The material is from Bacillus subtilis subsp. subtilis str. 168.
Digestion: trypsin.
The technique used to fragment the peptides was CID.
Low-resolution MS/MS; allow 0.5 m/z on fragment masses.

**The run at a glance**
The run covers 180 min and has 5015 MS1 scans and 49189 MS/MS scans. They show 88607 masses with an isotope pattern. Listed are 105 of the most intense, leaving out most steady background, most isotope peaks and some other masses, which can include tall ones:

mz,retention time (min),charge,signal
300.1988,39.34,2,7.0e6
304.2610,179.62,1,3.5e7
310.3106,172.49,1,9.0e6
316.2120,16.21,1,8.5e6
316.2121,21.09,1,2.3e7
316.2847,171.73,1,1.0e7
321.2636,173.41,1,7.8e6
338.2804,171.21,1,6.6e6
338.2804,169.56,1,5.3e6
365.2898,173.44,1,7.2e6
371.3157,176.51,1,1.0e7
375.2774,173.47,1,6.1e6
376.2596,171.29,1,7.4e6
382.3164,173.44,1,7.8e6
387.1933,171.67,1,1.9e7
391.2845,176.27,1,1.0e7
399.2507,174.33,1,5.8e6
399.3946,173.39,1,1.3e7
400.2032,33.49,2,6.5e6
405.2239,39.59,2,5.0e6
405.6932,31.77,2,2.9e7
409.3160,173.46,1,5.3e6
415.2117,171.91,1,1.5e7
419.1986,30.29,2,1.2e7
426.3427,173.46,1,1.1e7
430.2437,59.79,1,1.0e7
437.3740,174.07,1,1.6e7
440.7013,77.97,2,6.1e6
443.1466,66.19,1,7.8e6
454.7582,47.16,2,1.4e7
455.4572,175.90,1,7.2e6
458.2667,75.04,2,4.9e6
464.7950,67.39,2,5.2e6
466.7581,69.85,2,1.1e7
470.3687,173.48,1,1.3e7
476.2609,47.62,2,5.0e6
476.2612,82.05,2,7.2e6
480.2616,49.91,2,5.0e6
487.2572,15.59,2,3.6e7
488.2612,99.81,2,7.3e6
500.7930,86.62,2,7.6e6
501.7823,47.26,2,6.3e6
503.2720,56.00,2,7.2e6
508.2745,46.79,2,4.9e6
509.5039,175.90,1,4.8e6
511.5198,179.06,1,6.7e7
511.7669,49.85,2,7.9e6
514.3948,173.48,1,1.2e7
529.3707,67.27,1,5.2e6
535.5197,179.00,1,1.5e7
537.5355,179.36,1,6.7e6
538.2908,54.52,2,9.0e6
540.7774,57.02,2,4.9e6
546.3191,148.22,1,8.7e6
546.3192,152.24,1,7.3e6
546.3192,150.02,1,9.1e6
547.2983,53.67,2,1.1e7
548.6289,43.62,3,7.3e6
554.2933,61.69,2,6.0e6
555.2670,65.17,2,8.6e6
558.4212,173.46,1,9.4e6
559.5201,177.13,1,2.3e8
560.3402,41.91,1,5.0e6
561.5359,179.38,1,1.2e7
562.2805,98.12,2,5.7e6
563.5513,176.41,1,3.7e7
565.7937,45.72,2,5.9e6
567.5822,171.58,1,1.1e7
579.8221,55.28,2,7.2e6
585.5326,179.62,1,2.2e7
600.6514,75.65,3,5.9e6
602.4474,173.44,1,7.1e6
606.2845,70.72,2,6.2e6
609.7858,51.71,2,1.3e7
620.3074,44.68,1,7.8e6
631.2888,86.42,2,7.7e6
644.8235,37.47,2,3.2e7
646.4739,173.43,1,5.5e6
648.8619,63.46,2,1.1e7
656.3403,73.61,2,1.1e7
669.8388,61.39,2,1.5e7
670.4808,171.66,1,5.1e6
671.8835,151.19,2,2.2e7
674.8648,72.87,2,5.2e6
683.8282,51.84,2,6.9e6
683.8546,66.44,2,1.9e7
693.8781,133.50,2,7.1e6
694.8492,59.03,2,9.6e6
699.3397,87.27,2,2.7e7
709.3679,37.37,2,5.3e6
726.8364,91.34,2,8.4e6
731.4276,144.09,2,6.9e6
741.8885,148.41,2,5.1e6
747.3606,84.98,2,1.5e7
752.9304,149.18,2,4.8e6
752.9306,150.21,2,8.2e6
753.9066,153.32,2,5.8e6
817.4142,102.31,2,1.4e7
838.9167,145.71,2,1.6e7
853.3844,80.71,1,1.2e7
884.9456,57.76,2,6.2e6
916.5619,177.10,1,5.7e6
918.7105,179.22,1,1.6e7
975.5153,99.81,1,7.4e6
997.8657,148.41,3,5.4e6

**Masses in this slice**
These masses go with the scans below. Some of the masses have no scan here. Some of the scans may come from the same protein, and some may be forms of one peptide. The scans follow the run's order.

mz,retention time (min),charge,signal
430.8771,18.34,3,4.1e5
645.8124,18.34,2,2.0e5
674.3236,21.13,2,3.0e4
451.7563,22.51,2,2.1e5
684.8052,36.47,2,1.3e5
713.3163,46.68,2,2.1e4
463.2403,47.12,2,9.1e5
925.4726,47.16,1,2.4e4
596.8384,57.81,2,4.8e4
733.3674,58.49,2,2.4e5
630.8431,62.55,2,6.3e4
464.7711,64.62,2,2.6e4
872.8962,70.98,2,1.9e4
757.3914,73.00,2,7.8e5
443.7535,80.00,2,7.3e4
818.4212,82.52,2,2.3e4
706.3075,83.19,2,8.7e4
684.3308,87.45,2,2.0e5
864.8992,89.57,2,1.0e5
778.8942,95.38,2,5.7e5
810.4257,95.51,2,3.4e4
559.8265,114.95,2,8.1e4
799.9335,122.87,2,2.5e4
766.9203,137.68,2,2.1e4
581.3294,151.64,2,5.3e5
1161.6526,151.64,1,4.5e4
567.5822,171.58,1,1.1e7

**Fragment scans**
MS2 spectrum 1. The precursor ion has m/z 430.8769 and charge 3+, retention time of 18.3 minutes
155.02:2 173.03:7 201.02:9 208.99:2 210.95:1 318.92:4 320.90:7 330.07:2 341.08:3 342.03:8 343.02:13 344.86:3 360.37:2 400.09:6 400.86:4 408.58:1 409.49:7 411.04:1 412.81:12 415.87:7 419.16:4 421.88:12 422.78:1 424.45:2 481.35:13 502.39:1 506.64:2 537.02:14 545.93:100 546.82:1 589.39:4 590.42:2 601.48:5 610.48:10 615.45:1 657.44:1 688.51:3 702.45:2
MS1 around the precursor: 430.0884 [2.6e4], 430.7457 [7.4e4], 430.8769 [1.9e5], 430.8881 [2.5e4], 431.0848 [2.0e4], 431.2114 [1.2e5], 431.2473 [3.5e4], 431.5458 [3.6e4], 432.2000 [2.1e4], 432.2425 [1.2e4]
Call: AEEIEEEARSK (99%)
Source protein: Global transcriptional regulator CodY (codY, P39779)
Peak annotations:
m/z 360.37: y_6^2
m/z 481.35: y_8^2 +IE
m/z 545.93: y_9^2 +E
m/z 610.48: y_10^2 +E
m/z 201.02: b_2 +AE
m/z 537.02: y_9-18^2
m/z 342.03: b_6-18^2
m/z 173.03: a_2

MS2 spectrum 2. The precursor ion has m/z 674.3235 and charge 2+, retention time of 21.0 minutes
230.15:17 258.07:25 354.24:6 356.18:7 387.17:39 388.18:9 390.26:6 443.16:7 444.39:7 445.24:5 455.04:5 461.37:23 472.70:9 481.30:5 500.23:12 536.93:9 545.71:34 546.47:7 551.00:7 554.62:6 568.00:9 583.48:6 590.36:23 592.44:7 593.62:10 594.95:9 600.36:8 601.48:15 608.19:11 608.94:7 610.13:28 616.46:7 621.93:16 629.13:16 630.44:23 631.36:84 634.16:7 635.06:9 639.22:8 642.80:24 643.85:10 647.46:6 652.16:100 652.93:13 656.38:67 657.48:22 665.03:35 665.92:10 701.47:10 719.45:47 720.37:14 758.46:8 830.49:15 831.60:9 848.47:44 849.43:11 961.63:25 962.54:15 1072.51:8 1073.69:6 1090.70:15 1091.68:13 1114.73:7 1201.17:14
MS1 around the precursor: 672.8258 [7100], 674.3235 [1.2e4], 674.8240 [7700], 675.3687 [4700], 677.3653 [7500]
Relative to scan 1, this peptide measures about 57.02 Da heavier. Shared peaks include that scan's y_8^2 and y_9^2. Moved by the same mass: that scan's b_2 to 258.07.
Call: [+57.0215]-AEEIEEEARSK (75%)
Source protein: Global transcriptional regulator CodY (codY, P39779), if the peptide is right
Peak annotations:
m/z 390.26: y_3 +RSK
m/z 461.37: y_4 +A
m/z 590.36: y_5 +E
m/z 719.45: y_6 +E
m/z 848.47: y_7 +E
m/z 961.63: y_8 +I
m/z 481.30: y_8^2
m/z 1090.70: y_9 +E
m/z 545.71: y_9^2
m/z 258.07: b_2 +[+57.0215]-AE
m/z 387.17: b_3 +E
m/z 500.23: b_4 +I
m/z 629.13: b_5 +E
m/z 758.46: b_6 +E
m/z 1114.73: b_9 +EAR
m/z 444.39: y_4-17
m/z 701.47: y_6-18
m/z 830.49: y_7-18
m/z 1072.51: y_9-18
m/z 230.15: a_2
m/z 665.03: precursor-18^2
m/z 388.18: b_3 13C
m/z 720.37: y_6 13C
m/z 831.60: y_7-18 13C
m/z 849.43: y_7 13C
m/z 962.54: y_8 13C
m/z 1091.68: y_9 13C

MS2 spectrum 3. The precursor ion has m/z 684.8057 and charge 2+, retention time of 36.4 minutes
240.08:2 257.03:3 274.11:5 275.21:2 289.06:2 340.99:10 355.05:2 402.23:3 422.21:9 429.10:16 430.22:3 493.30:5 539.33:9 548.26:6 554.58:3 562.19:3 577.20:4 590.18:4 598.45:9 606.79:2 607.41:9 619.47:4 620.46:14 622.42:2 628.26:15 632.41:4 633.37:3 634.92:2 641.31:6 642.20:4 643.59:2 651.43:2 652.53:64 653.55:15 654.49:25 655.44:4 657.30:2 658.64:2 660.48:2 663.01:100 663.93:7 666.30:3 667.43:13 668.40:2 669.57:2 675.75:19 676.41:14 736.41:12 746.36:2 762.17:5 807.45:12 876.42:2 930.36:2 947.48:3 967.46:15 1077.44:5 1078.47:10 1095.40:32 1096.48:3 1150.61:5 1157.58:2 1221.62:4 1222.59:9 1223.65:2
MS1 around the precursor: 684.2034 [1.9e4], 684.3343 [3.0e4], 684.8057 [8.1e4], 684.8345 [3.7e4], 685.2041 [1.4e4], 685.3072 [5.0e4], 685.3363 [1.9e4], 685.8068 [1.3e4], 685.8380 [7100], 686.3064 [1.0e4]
Call: LC[+57.0215]QC[+57.0215]AENAFQK (99%)
Source protein: Methionine aminopeptidase 2 (mapB, O34484)
Peak annotations:
m/z 422.21: y_3 +FQK
m/z 493.30: y_4 +A
m/z 607.41: y_5 +N
m/z 736.41: y_6 +E
m/z 807.45: y_7 +A
m/z 967.46: y_8 +C[+57.0215]
m/z 1095.40: y_9 +Q
m/z 548.26: y_9^2
m/z 628.26: y_10^2 +C[+57.0215]
m/z 274.11: b_2 +LC[+57.0215]
m/z 402.23: b_3 +Q
m/z 562.19: b_4 +C[+57.0215]
m/z 762.17: b_6 +AE
m/z 876.42: b_7 +N
m/z 947.48: b_8 +A
m/z 1222.59: b_10 +FQ
m/z 1078.47: y_9-17
m/z 539.33: y_9-18^2
m/z 930.36: b_8-17
m/z 675.75: precursor-18^2
m/z 1096.48: y_9 13C
m/z 1223.65: b_10 13C

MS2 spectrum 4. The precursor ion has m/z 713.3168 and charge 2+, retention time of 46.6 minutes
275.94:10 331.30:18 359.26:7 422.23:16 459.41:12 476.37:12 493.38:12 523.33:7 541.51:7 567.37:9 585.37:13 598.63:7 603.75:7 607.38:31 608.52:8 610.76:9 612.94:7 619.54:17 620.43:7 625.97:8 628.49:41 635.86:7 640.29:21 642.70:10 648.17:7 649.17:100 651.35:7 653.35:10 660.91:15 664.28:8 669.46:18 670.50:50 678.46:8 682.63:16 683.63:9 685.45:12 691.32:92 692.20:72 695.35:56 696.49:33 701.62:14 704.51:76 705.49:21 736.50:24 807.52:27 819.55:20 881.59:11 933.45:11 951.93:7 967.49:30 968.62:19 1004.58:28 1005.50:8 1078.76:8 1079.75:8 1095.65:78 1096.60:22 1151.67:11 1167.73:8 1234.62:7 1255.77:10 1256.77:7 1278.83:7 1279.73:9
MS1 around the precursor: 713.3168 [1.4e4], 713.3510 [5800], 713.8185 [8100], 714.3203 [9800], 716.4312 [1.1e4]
Relative to scan 3, the neutral mass is about 57.02 Da heavier. Shared peaks include that scan's y_3, y_4, y_5, y_6, y_7, y_8, y_9 and y_10^2. Moved by the same mass: scan 3's b_2 to 331.30, b_3 to 459.41, b_6 to 819.55, b_7 to 933.45, b_8 to 1004.58.
Call: [+57.0215]-LC[+57.0215]QC[+57.0215]AENAFQK (85%)
Source protein: Methionine aminopeptidase 2 (mapB, O34484)
Peak annotations:
m/z 422.23: y_3 +FQK
m/z 493.38: y_4 +A
m/z 607.38: y_5 +N
m/z 736.50: y_6 +E
m/z 807.52: y_7 +A
m/z 967.49: y_8 +C[+57.0215]
m/z 1095.65: y_9 +Q
m/z 1255.77: y_10 +C[+57.0215]
m/z 628.49: y_10^2
m/z 331.30: b_2 +[+57.0215]-LC[+57.0215]
m/z 459.41: b_3 +Q
m/z 819.55: b_6 +C[+57.0215]AE
m/z 933.45: b_7 +N
m/z 1004.58: b_8 +A
m/z 1151.67: b_9 +F
m/z 1279.73: b_10 +Q
m/z 476.37: y_4-17
m/z 619.54: b_4 or y_10-18^2
m/z 704.51: precursor-18^2
m/z 608.52: y_5 13C
m/z 968.62: y_8 13C
m/z 1005.50: b_8 13C
m/z 1096.60: y_9 13C
m/z 1256.77: y_10 13C

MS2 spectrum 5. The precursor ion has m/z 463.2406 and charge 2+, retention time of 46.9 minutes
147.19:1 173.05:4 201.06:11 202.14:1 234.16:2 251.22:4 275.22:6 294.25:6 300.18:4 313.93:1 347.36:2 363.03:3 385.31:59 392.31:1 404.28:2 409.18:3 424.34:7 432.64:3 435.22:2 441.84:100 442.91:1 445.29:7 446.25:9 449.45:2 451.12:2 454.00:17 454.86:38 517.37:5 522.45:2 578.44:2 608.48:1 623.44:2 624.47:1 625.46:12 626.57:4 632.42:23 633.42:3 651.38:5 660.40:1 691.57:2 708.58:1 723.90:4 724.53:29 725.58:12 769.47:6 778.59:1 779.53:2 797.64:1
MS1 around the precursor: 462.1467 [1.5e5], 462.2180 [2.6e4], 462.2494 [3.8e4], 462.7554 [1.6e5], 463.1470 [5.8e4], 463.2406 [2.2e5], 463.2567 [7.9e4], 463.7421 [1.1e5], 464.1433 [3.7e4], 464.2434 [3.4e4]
Call: [+43.0058]-LHDLEGAK (90%)
Source protein: S-ribosylhomocysteine lyase (luxS, O34667)
Peak annotations:
m/z 147.19: y_1 +K
m/z 275.22: y_3 +GA
m/z 517.37: y_5 +LE
m/z 632.42: y_6 +D
m/z 769.47: y_7 +H
m/z 385.31: y_7^2
m/z 294.25: b_2 +[+43.0058]-LH
m/z 409.18: b_3 +D
m/z 651.38: b_5 +LE
m/z 779.53: b_7 +GA
m/z 454.00: precursor-18^2

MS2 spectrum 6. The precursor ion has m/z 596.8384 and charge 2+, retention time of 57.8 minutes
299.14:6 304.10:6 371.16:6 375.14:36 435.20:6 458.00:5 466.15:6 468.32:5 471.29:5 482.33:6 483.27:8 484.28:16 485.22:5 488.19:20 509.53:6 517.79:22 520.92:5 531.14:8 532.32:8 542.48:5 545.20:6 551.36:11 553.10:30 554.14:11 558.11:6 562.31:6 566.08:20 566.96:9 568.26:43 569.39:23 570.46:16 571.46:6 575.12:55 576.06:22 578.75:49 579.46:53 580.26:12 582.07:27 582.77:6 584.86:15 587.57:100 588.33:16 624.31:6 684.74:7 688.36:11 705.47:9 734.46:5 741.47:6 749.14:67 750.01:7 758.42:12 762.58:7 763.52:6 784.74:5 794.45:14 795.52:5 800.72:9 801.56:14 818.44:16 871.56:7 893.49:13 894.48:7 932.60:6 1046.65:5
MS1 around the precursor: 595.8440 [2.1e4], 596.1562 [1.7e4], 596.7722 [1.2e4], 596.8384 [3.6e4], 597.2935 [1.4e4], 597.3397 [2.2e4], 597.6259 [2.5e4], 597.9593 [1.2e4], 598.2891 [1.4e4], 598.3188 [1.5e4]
Call: GTYIK[+43.0058]VLNNK (90%)
Source protein: Global transcriptional regulator CodY (codY, P39779)
Peak annotations:
m/z 375.14: y_3 +NNK
m/z 488.19: y_4 +L
m/z 758.42: y_6 +K[+43.0058]V
m/z 871.56: y_7 +I
m/z 517.79: y_8^2 +Y
m/z 568.26: y_9^2 +T
m/z 435.20: b_4
m/z 705.47: b_6 +K[+43.0058]V
m/z 818.44: b_7 +L
m/z 932.60: b_8 +N
m/z 1046.65: b_9 +N
m/z 471.29: y_4-17
m/z 741.47: y_6-17
m/z 304.10: b_3-18
m/z 688.36: b_6-17
m/z 587.57: precursor-18^2

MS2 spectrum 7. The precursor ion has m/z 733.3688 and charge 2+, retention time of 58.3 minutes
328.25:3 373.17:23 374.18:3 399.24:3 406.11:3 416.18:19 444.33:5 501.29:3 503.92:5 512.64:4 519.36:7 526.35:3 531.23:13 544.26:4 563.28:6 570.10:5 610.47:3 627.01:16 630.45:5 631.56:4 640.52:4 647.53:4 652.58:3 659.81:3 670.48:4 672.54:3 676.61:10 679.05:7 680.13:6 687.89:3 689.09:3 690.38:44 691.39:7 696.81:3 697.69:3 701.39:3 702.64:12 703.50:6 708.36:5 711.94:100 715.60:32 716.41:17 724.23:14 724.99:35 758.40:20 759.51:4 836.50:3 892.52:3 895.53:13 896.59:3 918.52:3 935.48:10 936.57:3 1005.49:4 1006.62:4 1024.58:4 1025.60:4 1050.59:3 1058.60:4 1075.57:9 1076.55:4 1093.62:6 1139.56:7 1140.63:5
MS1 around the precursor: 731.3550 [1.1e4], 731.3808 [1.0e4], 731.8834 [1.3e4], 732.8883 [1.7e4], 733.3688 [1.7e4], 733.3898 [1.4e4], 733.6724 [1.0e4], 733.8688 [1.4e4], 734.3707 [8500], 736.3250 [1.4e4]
Call: [+43.0058]-AVLDEHGAVSAPEK (80%)
Source protein: Methionine aminopeptidase 2 (mapB, O34484), if the peptide is right
Peak annotations:
m/z 373.17: y_3 +PEK
m/z 444.33: y_4 +A
m/z 531.23: y_5 +S
m/z 630.45: y_6 +V
m/z 701.39: y_7 +A
m/z 758.40: y_8 +G
m/z 895.53: y_9 +H
m/z 1024.58: y_10 +E
m/z 1139.56: y_11 +D
m/z 627.01: y_12^2 +L
m/z 676.61: y_13^2 +V
m/z 708.36: b_6
m/z 836.50: b_8 +GA
m/z 935.48: b_9 +V
m/z 1093.62: b_11 +SA
m/z 690.38: b_6-18
m/z 1075.57: b_11-18
m/z 724.23: precursor-18^2
m/z 374.18: y_3 13C
m/z 691.39: b_6-18 13C
m/z 759.51: y_8 13C
m/z 896.59: y_9 13C
m/z 936.57: b_9 13C
m/z 1076.55: b_11-18 13C
m/z 1140.63: y_11 13C

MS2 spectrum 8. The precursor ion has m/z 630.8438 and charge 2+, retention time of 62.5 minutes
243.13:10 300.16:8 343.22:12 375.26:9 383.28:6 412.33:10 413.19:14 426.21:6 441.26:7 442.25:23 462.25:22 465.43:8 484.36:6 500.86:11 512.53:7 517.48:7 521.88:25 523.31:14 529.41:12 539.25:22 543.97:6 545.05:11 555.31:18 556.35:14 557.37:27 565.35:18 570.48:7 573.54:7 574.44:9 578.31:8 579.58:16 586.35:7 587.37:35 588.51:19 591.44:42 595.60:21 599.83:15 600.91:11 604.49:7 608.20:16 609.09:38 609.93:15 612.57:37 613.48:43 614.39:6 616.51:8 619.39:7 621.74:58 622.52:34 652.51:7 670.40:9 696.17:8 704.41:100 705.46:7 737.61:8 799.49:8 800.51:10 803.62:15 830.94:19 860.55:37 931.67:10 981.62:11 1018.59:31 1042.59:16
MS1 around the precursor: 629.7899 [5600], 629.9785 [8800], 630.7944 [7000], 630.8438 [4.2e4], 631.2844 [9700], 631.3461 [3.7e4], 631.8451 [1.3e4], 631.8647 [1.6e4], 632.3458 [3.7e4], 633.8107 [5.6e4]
Call: LESAGVIESRSL (99%)
Source protein: Global transcriptional regulator CodY (codY, P39779)
Peak annotations:
m/z 375.26: y_3 +RSL
m/z 462.25: y_4 +S
m/z 591.44: y_5 +E
m/z 704.41: y_6 +I
m/z 803.62: y_7 +V
m/z 860.55: y_8 +G
m/z 931.67: y_9 +A
m/z 1018.59: y_10 +S
m/z 243.13: b_2 +LE
m/z 557.37: b_6
m/z 670.40: b_7 +I
m/z 799.49: b_8 +E
m/z 1042.59: b_10 +SR
m/z 521.88: b_10^2
m/z 383.28: b_4-18
m/z 441.26: b_5-17
m/z 539.25: b_6-18
m/z 652.51: b_7-18
m/z 565.35: b_11^2 or y_11-18^2
m/z 621.74: precursor-18^2
m/z 705.46: y_6 13C

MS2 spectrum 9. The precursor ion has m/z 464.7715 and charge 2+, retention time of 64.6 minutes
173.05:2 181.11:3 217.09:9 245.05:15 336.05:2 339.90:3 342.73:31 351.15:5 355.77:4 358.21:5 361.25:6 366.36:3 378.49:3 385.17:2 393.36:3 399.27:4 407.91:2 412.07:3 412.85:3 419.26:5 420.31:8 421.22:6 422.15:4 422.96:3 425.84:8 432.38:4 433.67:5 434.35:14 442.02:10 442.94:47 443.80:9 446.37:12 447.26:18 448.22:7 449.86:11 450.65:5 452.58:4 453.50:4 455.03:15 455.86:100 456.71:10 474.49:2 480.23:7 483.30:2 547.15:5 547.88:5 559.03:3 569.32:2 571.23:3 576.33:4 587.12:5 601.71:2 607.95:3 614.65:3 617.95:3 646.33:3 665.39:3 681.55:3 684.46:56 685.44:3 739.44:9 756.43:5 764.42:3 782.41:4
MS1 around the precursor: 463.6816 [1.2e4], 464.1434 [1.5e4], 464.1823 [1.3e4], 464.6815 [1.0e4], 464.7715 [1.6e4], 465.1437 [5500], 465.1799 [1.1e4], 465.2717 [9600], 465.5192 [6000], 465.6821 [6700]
Call: DEPIILTK (99%)
Source protein: Methionine aminopeptidase 2 (mapB, O34484)
Peak annotations:
m/z 361.25: y_3 +LTK
m/z 684.46: y_6 +PII
m/z 342.73: y_6^2
m/z 245.05: b_2 +DE
m/z 455.03: b_4 +PI
m/z 782.41: b_7 +ILT
m/z 764.42: b_7-18
m/z 217.09: a_2
m/z 455.86: precursor-18^2
m/z 685.44: y_6 13C

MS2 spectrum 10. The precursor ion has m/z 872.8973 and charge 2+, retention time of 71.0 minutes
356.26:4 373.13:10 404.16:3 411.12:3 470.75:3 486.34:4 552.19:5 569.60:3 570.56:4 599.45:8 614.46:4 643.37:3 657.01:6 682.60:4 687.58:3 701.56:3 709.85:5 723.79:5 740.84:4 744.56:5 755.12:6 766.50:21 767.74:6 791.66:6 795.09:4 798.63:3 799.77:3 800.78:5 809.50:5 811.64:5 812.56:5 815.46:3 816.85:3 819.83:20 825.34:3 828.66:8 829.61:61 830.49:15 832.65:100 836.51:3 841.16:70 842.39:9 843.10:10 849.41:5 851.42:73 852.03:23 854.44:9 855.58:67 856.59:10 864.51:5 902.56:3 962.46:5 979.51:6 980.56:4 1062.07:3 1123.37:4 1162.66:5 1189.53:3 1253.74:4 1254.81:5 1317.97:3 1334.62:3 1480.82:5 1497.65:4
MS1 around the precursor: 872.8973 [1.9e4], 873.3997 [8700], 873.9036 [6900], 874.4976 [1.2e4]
Call: [+43.0058]-M[+15.9949]LEDRQFPEEYTK (85%)
Source protein: Global transcriptional regulator CodY (codY, P39779)
Peak annotations:
m/z 766.50: y_6
m/z 599.45: y_9^2 +RQF
m/z 657.01: y_10^2 +D
m/z 832.65: b_6
m/z 979.51: b_7 +F
m/z 1334.62: b_10 +PEE
m/z 1497.65: b_11 +Y
m/z 815.46: b_6-17
m/z 962.46: b_7-17
m/z 1480.82: b_11-17
m/z 980.56: b_7 13C

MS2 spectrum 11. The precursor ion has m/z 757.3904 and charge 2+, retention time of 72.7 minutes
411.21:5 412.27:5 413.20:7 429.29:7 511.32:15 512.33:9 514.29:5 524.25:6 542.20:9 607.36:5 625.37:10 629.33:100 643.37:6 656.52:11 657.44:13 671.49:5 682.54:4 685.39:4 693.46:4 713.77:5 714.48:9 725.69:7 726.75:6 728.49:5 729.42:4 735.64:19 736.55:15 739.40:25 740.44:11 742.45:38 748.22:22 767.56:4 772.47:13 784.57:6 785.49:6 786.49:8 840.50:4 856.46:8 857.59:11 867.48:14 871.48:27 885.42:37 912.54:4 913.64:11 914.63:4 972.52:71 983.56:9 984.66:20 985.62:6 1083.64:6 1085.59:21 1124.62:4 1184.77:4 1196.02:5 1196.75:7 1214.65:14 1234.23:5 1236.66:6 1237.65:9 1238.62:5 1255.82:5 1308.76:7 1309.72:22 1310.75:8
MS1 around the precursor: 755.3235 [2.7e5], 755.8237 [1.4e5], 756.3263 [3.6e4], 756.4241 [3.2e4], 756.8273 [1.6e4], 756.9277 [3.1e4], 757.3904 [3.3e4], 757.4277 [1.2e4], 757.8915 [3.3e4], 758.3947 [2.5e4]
Call: EAVEITEIPAANEK (99%)
Source protein: S-ribosylhomocysteine lyase (luxS, O34667)
Peak annotations:
m/z 629.33: y_6
m/z 742.45: y_7 +I
m/z 871.48: y_8 +E
m/z 972.52: y_9 +T
m/z 1085.59: y_10 +I
m/z 1214.65: y_11 +E
m/z 657.44: y_12^2 +V
m/z 429.29: b_4
m/z 542.20: b_5 +I
m/z 643.37: b_6 +T
m/z 772.47: b_7 +E
m/z 885.42: b_8 +I
m/z 1124.62: b_11 +PAA
m/z 1238.62: b_12 +N
m/z 411.21: b_4-18
m/z 524.25: b_5-18
m/z 625.37: b_6-18
m/z 867.48: b_8-18
m/z 748.22: precursor-18^2

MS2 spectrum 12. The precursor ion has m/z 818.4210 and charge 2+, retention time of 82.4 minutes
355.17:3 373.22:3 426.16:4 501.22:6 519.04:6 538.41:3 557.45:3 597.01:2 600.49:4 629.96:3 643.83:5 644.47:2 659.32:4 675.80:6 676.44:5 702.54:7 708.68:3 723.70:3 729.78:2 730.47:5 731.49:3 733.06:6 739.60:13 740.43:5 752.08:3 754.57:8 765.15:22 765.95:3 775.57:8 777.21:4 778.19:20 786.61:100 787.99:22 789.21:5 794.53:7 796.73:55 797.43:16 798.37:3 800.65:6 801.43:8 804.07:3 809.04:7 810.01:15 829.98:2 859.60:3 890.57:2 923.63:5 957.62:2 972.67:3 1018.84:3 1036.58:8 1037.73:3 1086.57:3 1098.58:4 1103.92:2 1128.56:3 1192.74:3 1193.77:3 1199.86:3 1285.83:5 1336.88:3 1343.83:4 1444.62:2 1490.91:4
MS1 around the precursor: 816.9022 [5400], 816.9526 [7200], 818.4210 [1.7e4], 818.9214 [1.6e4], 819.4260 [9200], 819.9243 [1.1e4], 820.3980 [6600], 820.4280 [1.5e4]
Call: [+43.0058]-LESAGVIESRSLGM[+15.9949]K (90%)
Source protein: Global transcriptional regulator CodY (codY, P39779)
Peak annotations:
m/z 794.53: y_7
m/z 923.63: y_8 +E
m/z 1036.58: y_9 +I
m/z 519.04: y_9^2
m/z 1192.74: y_11 +GV
m/z 597.01: y_11^2
m/z 373.22: b_3 +[+43.0058]-LES
m/z 501.22: b_5 +AG
m/z 600.49: b_6 +V
m/z 1285.83: b_12
m/z 355.17: b_3-18
m/z 426.16: b_4-18
m/z 1037.73: y_9 13C
m/z 1193.77: y_11 13C

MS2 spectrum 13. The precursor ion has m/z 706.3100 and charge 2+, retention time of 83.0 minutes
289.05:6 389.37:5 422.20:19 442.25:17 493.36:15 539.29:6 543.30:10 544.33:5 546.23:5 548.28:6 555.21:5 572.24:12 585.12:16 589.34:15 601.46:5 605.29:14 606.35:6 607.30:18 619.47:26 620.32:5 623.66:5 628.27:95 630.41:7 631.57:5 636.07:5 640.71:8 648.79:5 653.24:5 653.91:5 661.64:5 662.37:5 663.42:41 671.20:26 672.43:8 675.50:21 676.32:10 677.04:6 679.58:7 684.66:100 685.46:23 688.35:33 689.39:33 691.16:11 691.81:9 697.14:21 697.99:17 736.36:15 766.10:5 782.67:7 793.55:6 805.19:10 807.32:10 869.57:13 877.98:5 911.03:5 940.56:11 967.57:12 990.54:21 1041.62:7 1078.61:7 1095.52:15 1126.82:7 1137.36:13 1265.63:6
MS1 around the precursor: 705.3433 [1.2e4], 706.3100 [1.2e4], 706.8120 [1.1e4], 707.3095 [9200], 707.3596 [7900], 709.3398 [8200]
Against scan 4, this peptide measures about 14.01 Da lighter. Recurring here: that scan's y_3, y_4, y_5, y_6, y_7, y_8, y_9 and y_10^2. Moved by the same mass: scan 4's b_6 to 805.19, b_8 to 990.54, b_9 to 1137.36, b_10 to 1265.63.
Call: [+43.0058]-LC[+57.0215]QC[+57.0215]AENAFQK (90%)
Source protein: Methionine aminopeptidase 2 (mapB, O34484)
Peak annotations:
m/z 422.20: y_3 +FQK
m/z 493.36: y_4 +A
m/z 607.30: y_5 +N
m/z 736.36: y_6 +E
m/z 807.32: y_7 +A
m/z 967.57: y_8 +C[+57.0215]
m/z 1095.52: y_9 +Q
m/z 548.28: y_9^2
m/z 628.27: y_10^2 +C[+57.0215]
m/z 605.29: b_4
m/z 805.19: b_6 +AE
m/z 990.54: b_8 +NA
m/z 1137.36: b_9 +F
m/z 1265.63: b_10 +Q
m/z 1078.61: y_9-17
m/z 619.47: y_10-18^2
m/z 289.05: a_2
m/z 697.14: precursor-18^2
m/z 606.35: b_4 13C

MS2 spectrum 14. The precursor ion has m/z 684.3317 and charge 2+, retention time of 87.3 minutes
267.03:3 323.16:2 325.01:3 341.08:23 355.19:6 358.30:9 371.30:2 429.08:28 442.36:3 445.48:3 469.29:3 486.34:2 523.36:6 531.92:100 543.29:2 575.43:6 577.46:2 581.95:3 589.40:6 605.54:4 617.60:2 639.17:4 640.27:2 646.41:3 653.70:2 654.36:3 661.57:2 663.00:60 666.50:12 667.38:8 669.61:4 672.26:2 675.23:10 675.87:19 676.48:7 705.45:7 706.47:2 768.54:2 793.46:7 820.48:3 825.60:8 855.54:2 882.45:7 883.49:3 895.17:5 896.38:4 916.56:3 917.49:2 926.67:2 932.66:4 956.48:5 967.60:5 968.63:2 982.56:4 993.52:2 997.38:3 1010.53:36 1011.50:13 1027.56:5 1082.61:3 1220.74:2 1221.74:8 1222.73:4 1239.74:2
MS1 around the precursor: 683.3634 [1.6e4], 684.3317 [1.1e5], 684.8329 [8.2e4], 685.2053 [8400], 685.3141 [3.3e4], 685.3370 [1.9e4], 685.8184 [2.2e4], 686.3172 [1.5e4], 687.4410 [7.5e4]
Call: [+43.0058]-FDIRFC[+57.0215]QPNK (85%)
Source protein: S-ribosylhomocysteine lyase (luxS, O34667)
Peak annotations:
m/z 358.30: y_3 +PNK
m/z 486.34: y_4 +Q
m/z 646.41: y_5 +C[+57.0215]
m/z 793.46: y_6 +F
m/z 531.92: y_8^2 +IR
m/z 589.40: y_9^2 +D
m/z 575.43: b_4
m/z 882.45: b_6 +FC[+57.0215]
m/z 1010.53: b_7 +Q
m/z 1221.74: b_9 +PN
m/z 469.29: y_4-17
m/z 705.45: b_5-17
m/z 993.52: b_7-17
m/z 982.56: a_7
m/z 675.23: precursor-18^2
m/z 706.47: b_5-17 13C
m/z 883.49: b_6 13C
m/z 1011.50: b_7 13C
m/z 1222.73: b_9 13C

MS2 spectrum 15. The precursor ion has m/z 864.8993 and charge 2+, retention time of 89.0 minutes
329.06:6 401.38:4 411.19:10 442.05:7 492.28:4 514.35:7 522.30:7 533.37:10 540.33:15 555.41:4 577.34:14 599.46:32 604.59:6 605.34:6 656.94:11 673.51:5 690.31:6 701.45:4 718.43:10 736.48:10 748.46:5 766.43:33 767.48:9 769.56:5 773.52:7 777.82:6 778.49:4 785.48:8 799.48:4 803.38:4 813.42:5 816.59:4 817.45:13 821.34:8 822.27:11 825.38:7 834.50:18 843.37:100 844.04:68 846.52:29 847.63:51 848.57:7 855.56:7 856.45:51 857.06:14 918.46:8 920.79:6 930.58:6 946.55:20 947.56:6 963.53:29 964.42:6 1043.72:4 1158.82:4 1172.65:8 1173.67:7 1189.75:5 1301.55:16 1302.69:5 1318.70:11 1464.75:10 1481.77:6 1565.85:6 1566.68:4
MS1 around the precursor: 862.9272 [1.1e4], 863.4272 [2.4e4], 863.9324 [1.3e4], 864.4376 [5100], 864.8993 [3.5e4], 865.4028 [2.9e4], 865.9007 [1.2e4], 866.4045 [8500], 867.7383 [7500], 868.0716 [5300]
Relative to scan 10, the neutral mass is about 16.00 Da lighter. The peaks in common include scan 10's y_6, y_9^2 and y_10^2. Shifted by that mass: scan 10's b_7 to 963.53, b_10 to 1318.70, b_11 to 1481.77.
Call: [+43.0058]-MLEDRQFPEEYTK (85%)
Source protein: Global transcriptional regulator CodY (codY, P39779)
Peak annotations:
m/z 411.19: y_3 +YTK
m/z 540.33: y_4 +E
m/z 766.43: y_6 +PE
m/z 599.46: y_9^2 +RQF
m/z 656.94: y_10^2 +D
m/z 963.53: b_7
m/z 1318.70: b_10 +PEE
m/z 1481.77: b_11 +Y
m/z 522.30: y_4-18
m/z 748.46: y_6-18
m/z 514.35: b_4-18
m/z 799.48: b_6-17
m/z 946.55: b_7-17
m/z 1172.65: b_9-17
m/z 1301.55: b_10-17
m/z 1464.75: b_11-17
m/z 1565.85: b_12-17
m/z 767.48: y_6 13C
m/z 947.56: b_7-17 13C
m/z 964.42: b_7 13C
m/z 1173.67: b_9-17 13C
m/z 1302.69: b_10-17 13C
m/z 1566.68: b_12-17 13C

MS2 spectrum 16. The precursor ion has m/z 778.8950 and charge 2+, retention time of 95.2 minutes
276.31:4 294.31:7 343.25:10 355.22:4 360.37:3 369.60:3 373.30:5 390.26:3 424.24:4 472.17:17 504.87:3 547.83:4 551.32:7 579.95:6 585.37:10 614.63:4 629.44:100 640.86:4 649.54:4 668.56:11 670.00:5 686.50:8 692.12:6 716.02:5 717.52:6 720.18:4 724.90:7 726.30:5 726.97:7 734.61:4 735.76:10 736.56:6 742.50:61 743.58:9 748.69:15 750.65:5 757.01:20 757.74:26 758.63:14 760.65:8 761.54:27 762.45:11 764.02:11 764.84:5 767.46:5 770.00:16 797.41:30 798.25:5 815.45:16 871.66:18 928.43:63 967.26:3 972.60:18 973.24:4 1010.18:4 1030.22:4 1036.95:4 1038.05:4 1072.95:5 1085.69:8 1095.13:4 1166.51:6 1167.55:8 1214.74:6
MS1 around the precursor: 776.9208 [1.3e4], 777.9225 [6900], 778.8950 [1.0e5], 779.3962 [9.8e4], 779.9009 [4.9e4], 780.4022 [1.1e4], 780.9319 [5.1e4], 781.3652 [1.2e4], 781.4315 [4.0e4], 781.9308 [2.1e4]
Compared with scan 11, the neutral mass is about 43.01 Da heavier. The peaks in common include that scan's y_6, y_7, y_8, y_9, y_10 and y_11. Shifted by that mass: that scan's b_4 to 472.17, b_5 to 585.37, b_6 to 686.50, b_7 to 815.45, b_8 to 928.43.
Call: [+43.0058]-EAVEITEIPAANEK (90%)
Source protein: S-ribosylhomocysteine lyase (luxS, O34667)
Peak annotations:
m/z 276.31: y_2 +EK
m/z 390.26: y_3 +N
m/z 629.44: y_6 +PAA
m/z 742.50: y_7 +I
m/z 871.66: y_8 +E
m/z 972.60: y_9 +T
m/z 1085.69: y_10 +I
m/z 1214.74: y_11 +E
m/z 343.25: b_3 +[+43.0058]-EAV
m/z 472.17: b_4 +E
m/z 585.37: b_5 +I
m/z 686.50: b_6 +T
m/z 815.45: b_7 +E
m/z 928.43: b_8 +I
m/z 1167.55: b_11 +PAA
m/z 373.30: y_3-17
m/z 797.41: b_7-18
m/z 770.00: precursor-18^2
m/z 743.58: y_7 13C
m/z 798.25: b_7-18 13C

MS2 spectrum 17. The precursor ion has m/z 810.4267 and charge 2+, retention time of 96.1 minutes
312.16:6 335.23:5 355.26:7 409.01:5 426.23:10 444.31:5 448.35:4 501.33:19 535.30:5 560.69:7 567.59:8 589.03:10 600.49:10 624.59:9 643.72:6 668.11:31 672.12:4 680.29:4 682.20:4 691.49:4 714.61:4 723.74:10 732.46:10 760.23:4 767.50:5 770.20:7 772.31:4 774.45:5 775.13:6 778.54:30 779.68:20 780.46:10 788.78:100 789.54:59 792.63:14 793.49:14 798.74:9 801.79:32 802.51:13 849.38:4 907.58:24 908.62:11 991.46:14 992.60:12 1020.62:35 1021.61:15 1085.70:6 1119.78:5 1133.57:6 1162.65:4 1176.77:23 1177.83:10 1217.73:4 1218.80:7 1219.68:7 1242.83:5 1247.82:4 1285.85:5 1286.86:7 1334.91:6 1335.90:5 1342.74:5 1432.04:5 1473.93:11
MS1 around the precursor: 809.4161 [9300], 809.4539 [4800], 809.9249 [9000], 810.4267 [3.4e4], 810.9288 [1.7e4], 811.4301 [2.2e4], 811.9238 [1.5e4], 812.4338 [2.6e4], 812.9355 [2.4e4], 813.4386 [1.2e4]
Compared with scan 12, this peptide measures about 15.99 Da lighter. Recurring here: that scan's b_5, b_6 and b_12. Shifted by that mass, divided by the ion's charge: scan 12's y_7 to 778.54, y_8 to 907.58, y_9 to 1020.62, y_11 to 1176.77, y_11^2 to 589.03.
Call: [+43.0058]-LESAGVIESRSLGMK (90%)
Source protein: Global transcriptional regulator CodY (codY, P39779)
Peak annotations:
m/z 335.23: y_3 +GMK
m/z 448.35: y_4 +L
m/z 535.30: y_5 +S
m/z 691.49: y_6 +R
m/z 778.54: y_7 +S
m/z 907.58: y_8 +E
m/z 1020.62: y_9 +I
m/z 1119.78: y_10 +V
m/z 1176.77: y_11 +G
m/z 589.03: y_11^2
m/z 1247.82: y_12 +A
m/z 624.59: y_12^2
m/z 1334.91: y_13 +S
m/z 668.11: y_13^2
m/z 732.46: y_14^2 +E
m/z 444.31: b_4
m/z 501.33: b_5 +G
m/z 600.49: b_6 +V
m/z 1085.70: b_10
m/z 1285.85: b_12 +SL
m/z 1342.74: b_13 +G
m/z 1473.93: b_14 +M
m/z 355.26: b_3-18
m/z 426.23: b_4-18
m/z 801.79: precursor-18^2
m/z 779.68: y_7 13C
m/z 908.62: y_8 13C
m/z 1021.61: y_9 13C
m/z 1177.83: y_11 13C
m/z 1335.90: y_13 13C

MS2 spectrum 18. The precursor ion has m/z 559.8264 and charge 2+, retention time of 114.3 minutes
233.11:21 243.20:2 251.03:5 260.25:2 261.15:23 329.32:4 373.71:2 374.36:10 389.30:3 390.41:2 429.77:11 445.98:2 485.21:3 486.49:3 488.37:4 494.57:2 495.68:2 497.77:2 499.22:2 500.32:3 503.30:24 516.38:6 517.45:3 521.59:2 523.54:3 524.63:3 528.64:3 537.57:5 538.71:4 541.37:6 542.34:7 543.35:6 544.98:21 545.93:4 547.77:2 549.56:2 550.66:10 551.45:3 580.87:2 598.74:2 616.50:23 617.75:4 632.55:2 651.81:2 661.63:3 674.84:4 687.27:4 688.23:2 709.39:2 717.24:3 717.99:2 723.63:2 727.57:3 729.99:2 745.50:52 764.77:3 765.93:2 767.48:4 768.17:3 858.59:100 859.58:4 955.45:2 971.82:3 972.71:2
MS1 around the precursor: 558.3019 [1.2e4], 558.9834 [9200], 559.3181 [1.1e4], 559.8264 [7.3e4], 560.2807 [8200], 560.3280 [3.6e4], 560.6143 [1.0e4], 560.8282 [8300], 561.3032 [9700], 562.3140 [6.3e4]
Call: FLIELENLK (99%)
Source protein: Global transcriptional regulator CodY (codY, P39779)
Peak annotations:
m/z 260.25: y_2 +LK
m/z 745.50: y_6
m/z 858.59: y_7 +I
m/z 429.77: y_7^2
m/z 261.15: b_2 +FL
m/z 859.58: b_7
m/z 233.11: a_2
m/z 374.36: y_3 or b_3
m/z 503.30: y_4 or b_4
m/z 616.50: y_5 or b_5
m/z 550.66: precursor-18^2

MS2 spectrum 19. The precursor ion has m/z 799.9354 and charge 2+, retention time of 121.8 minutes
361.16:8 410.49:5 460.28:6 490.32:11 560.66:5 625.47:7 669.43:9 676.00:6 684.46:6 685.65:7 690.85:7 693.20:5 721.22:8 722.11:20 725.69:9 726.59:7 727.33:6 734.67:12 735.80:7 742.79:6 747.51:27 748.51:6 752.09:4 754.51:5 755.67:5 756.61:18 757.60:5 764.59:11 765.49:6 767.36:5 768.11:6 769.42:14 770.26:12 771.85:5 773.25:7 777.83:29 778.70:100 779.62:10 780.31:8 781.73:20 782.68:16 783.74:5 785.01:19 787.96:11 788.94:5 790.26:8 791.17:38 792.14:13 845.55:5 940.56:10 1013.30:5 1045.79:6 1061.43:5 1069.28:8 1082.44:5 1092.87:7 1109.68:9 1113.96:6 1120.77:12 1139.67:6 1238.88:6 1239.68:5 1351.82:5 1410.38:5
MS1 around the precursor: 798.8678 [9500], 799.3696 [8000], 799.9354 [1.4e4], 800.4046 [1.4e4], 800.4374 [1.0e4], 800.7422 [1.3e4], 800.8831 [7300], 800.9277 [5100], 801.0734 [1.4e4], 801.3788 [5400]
Call: [+43.0058]-SMVAQVEHTIVITK (60%)
Source protein: Methionine aminopeptidase 2 (mapB, O34484), if the peptide is right
Peak annotations:
m/z 460.28: y_4
m/z 940.56: y_8
m/z 669.43: y_12^2
m/z 1139.67: b_10
m/z 1351.82: b_12 +VI
m/z 791.17: precursor-18^2

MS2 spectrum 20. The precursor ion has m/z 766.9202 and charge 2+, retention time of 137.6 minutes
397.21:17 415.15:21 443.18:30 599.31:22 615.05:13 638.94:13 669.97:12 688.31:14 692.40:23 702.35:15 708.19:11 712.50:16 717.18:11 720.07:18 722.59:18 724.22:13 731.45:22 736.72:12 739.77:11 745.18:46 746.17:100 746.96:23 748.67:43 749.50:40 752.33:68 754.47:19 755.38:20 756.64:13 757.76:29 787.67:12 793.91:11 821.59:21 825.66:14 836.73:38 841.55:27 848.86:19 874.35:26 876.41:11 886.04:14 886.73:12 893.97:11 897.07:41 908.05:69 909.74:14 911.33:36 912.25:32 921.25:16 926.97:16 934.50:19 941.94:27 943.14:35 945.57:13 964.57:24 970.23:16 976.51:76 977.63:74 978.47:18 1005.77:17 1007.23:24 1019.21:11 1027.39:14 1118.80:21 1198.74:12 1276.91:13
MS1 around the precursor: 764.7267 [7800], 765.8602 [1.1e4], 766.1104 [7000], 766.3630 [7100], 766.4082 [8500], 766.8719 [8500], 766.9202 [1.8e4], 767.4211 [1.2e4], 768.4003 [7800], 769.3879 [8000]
Call: [+43.0058]-NGTVIALEPFISTK (40%)
Source protein: Methionine aminopeptidase 2 (mapB, O34484), if the peptide is right
Peak annotations:
m/z 692.40: y_6
m/z 821.59: y_7 +E
m/z 934.50: y_8 +L
m/z 1118.80: y_10 +IA
m/z 415.15: b_4
m/z 599.31: b_6 +IA
m/z 712.50: b_7 +L
m/z 841.55: b_8 +E
m/z 1198.74: b_11 +PFI
m/z 397.21: b_4-18

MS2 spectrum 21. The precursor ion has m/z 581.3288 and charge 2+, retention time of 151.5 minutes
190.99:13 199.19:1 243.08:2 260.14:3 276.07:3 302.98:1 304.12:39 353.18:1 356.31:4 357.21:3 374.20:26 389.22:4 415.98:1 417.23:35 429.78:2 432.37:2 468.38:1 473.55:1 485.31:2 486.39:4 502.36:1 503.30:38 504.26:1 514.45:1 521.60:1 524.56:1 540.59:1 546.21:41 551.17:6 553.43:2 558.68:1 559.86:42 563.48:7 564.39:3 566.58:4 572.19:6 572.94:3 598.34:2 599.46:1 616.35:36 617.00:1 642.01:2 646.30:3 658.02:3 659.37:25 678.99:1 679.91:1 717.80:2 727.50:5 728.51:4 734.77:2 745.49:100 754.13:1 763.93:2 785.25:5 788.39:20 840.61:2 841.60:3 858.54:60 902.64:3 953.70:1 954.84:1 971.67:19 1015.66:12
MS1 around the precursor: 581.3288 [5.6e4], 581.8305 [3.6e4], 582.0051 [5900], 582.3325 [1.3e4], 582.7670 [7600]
Relative to scan 18, the neutral mass is about 43.00 Da heavier. Shared peaks include scan 18's y_2, y_6, y_7 and y_7^2. Shifted by that mass: scan 18's b_2 to 304.12, b_7 to 902.64.
Call: [+43.0058]-FLIELENLK (90%)
Source protein: Global transcriptional regulator CodY (codY, P39779)
Peak annotations:
m/z 260.14: y_2 +LK
m/z 374.20: y_3 +N
m/z 503.30: y_4 +E
m/z 616.35: y_5 +L
m/z 745.49: y_6 +E
m/z 858.54: y_7 +I
m/z 429.78: y_7^2
m/z 971.67: y_8 +L
m/z 190.99: b_1 +[+43.0058]-F
m/z 304.12: b_2 +L
m/z 417.23: b_3 +I
m/z 546.21: b_4 +E
m/z 659.37: b_5 +L
m/z 788.39: b_6 +E
m/z 902.64: b_7 +N
m/z 1015.66: b_8 +L
m/z 356.31: y_3-18
m/z 727.50: y_6-18
m/z 840.61: y_7-18
m/z 276.07: a_2
m/z 389.22: a_3
m/z 504.26: y_4 13C

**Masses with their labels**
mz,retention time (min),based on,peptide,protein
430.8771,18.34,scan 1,AEEIEEEARSK,codY
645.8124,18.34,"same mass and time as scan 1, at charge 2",AEEIEEEARSK,codY
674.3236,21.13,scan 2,[+57.0215]-AEEIEEEARSK (uncertain),"codY, if the peptide is right"
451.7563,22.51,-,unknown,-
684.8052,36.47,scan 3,LC[+57.0215]QC[+57.0215]AENAFQK,mapB
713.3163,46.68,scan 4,[+57.0215]-LC[+57.0215]QC[+57.0215]AENAFQK,mapB
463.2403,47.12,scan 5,[+43.0058]-LHDLEGAK,luxS
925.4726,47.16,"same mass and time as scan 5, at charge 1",[+43.0058]-LHDLEGAK,luxS
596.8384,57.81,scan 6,GTYIK[+43.0058]VLNNK,codY
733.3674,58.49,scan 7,[+43.0058]-AVLDEHGAVSAPEK (uncertain),"mapB, if the peptide is right"
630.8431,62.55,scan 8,LESAGVIESRSL,codY
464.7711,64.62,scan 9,DEPIILTK,mapB
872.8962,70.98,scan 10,[+43.0058]-M[+15.9949]LEDRQFPEEYTK,codY
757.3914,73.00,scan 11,EAVEITEIPAANEK,luxS
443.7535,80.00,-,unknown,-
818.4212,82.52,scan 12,[+43.0058]-LESAGVIESRSLGM[+15.9949]K,codY
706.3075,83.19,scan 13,[+43.0058]-LC[+57.0215]QC[+57.0215]AENAFQK,mapB
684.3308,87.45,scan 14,[+43.0058]-FDIRFC[+57.0215]QPNK,luxS
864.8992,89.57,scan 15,[+43.0058]-MLEDRQFPEEYTK,codY
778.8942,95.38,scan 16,[+43.0058]-EAVEITEIPAANEK,luxS
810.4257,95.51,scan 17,[+43.0058]-LESAGVIESRSLGMK,codY
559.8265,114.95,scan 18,FLIELENLK,codY
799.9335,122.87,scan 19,[+43.0058]-SMVAQVEHTIVITK (uncertain),"mapB, if the peptide is right"
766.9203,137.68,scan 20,[+43.0058]-NGTVIALEPFISTK (only a guess),"mapB, if the peptide is right"
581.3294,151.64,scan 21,[+43.0058]-FLIELENLK,codY
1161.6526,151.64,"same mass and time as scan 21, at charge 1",[+43.0058]-FLIELENLK,codY
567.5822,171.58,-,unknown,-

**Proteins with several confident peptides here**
- Scans 1, 6, 8, 10, 12, 15, 17, 18 and 21: 6 peptides of Global transcriptional regulator CodY (codY, P39779). These scans cover residues 65-77, 159-169 and 224-257 of its 259 residues. Scan 2 may belong here too.
- Scans 3, 4, 9 and 13: 2 peptides of Methionine aminopeptidase 2 (mapB, O34484). These scans cover residues 122-132 and 241-248 of its 249 residues. Scans 7, 19 and 20 may belong here too.
- Scans 5, 11, 14 and 16: 3 peptides of S-ribosylhomocysteine lyase (luxS, O34667). These scans cover residues 36-45, 111-124 and 131-138 of its 157 residues.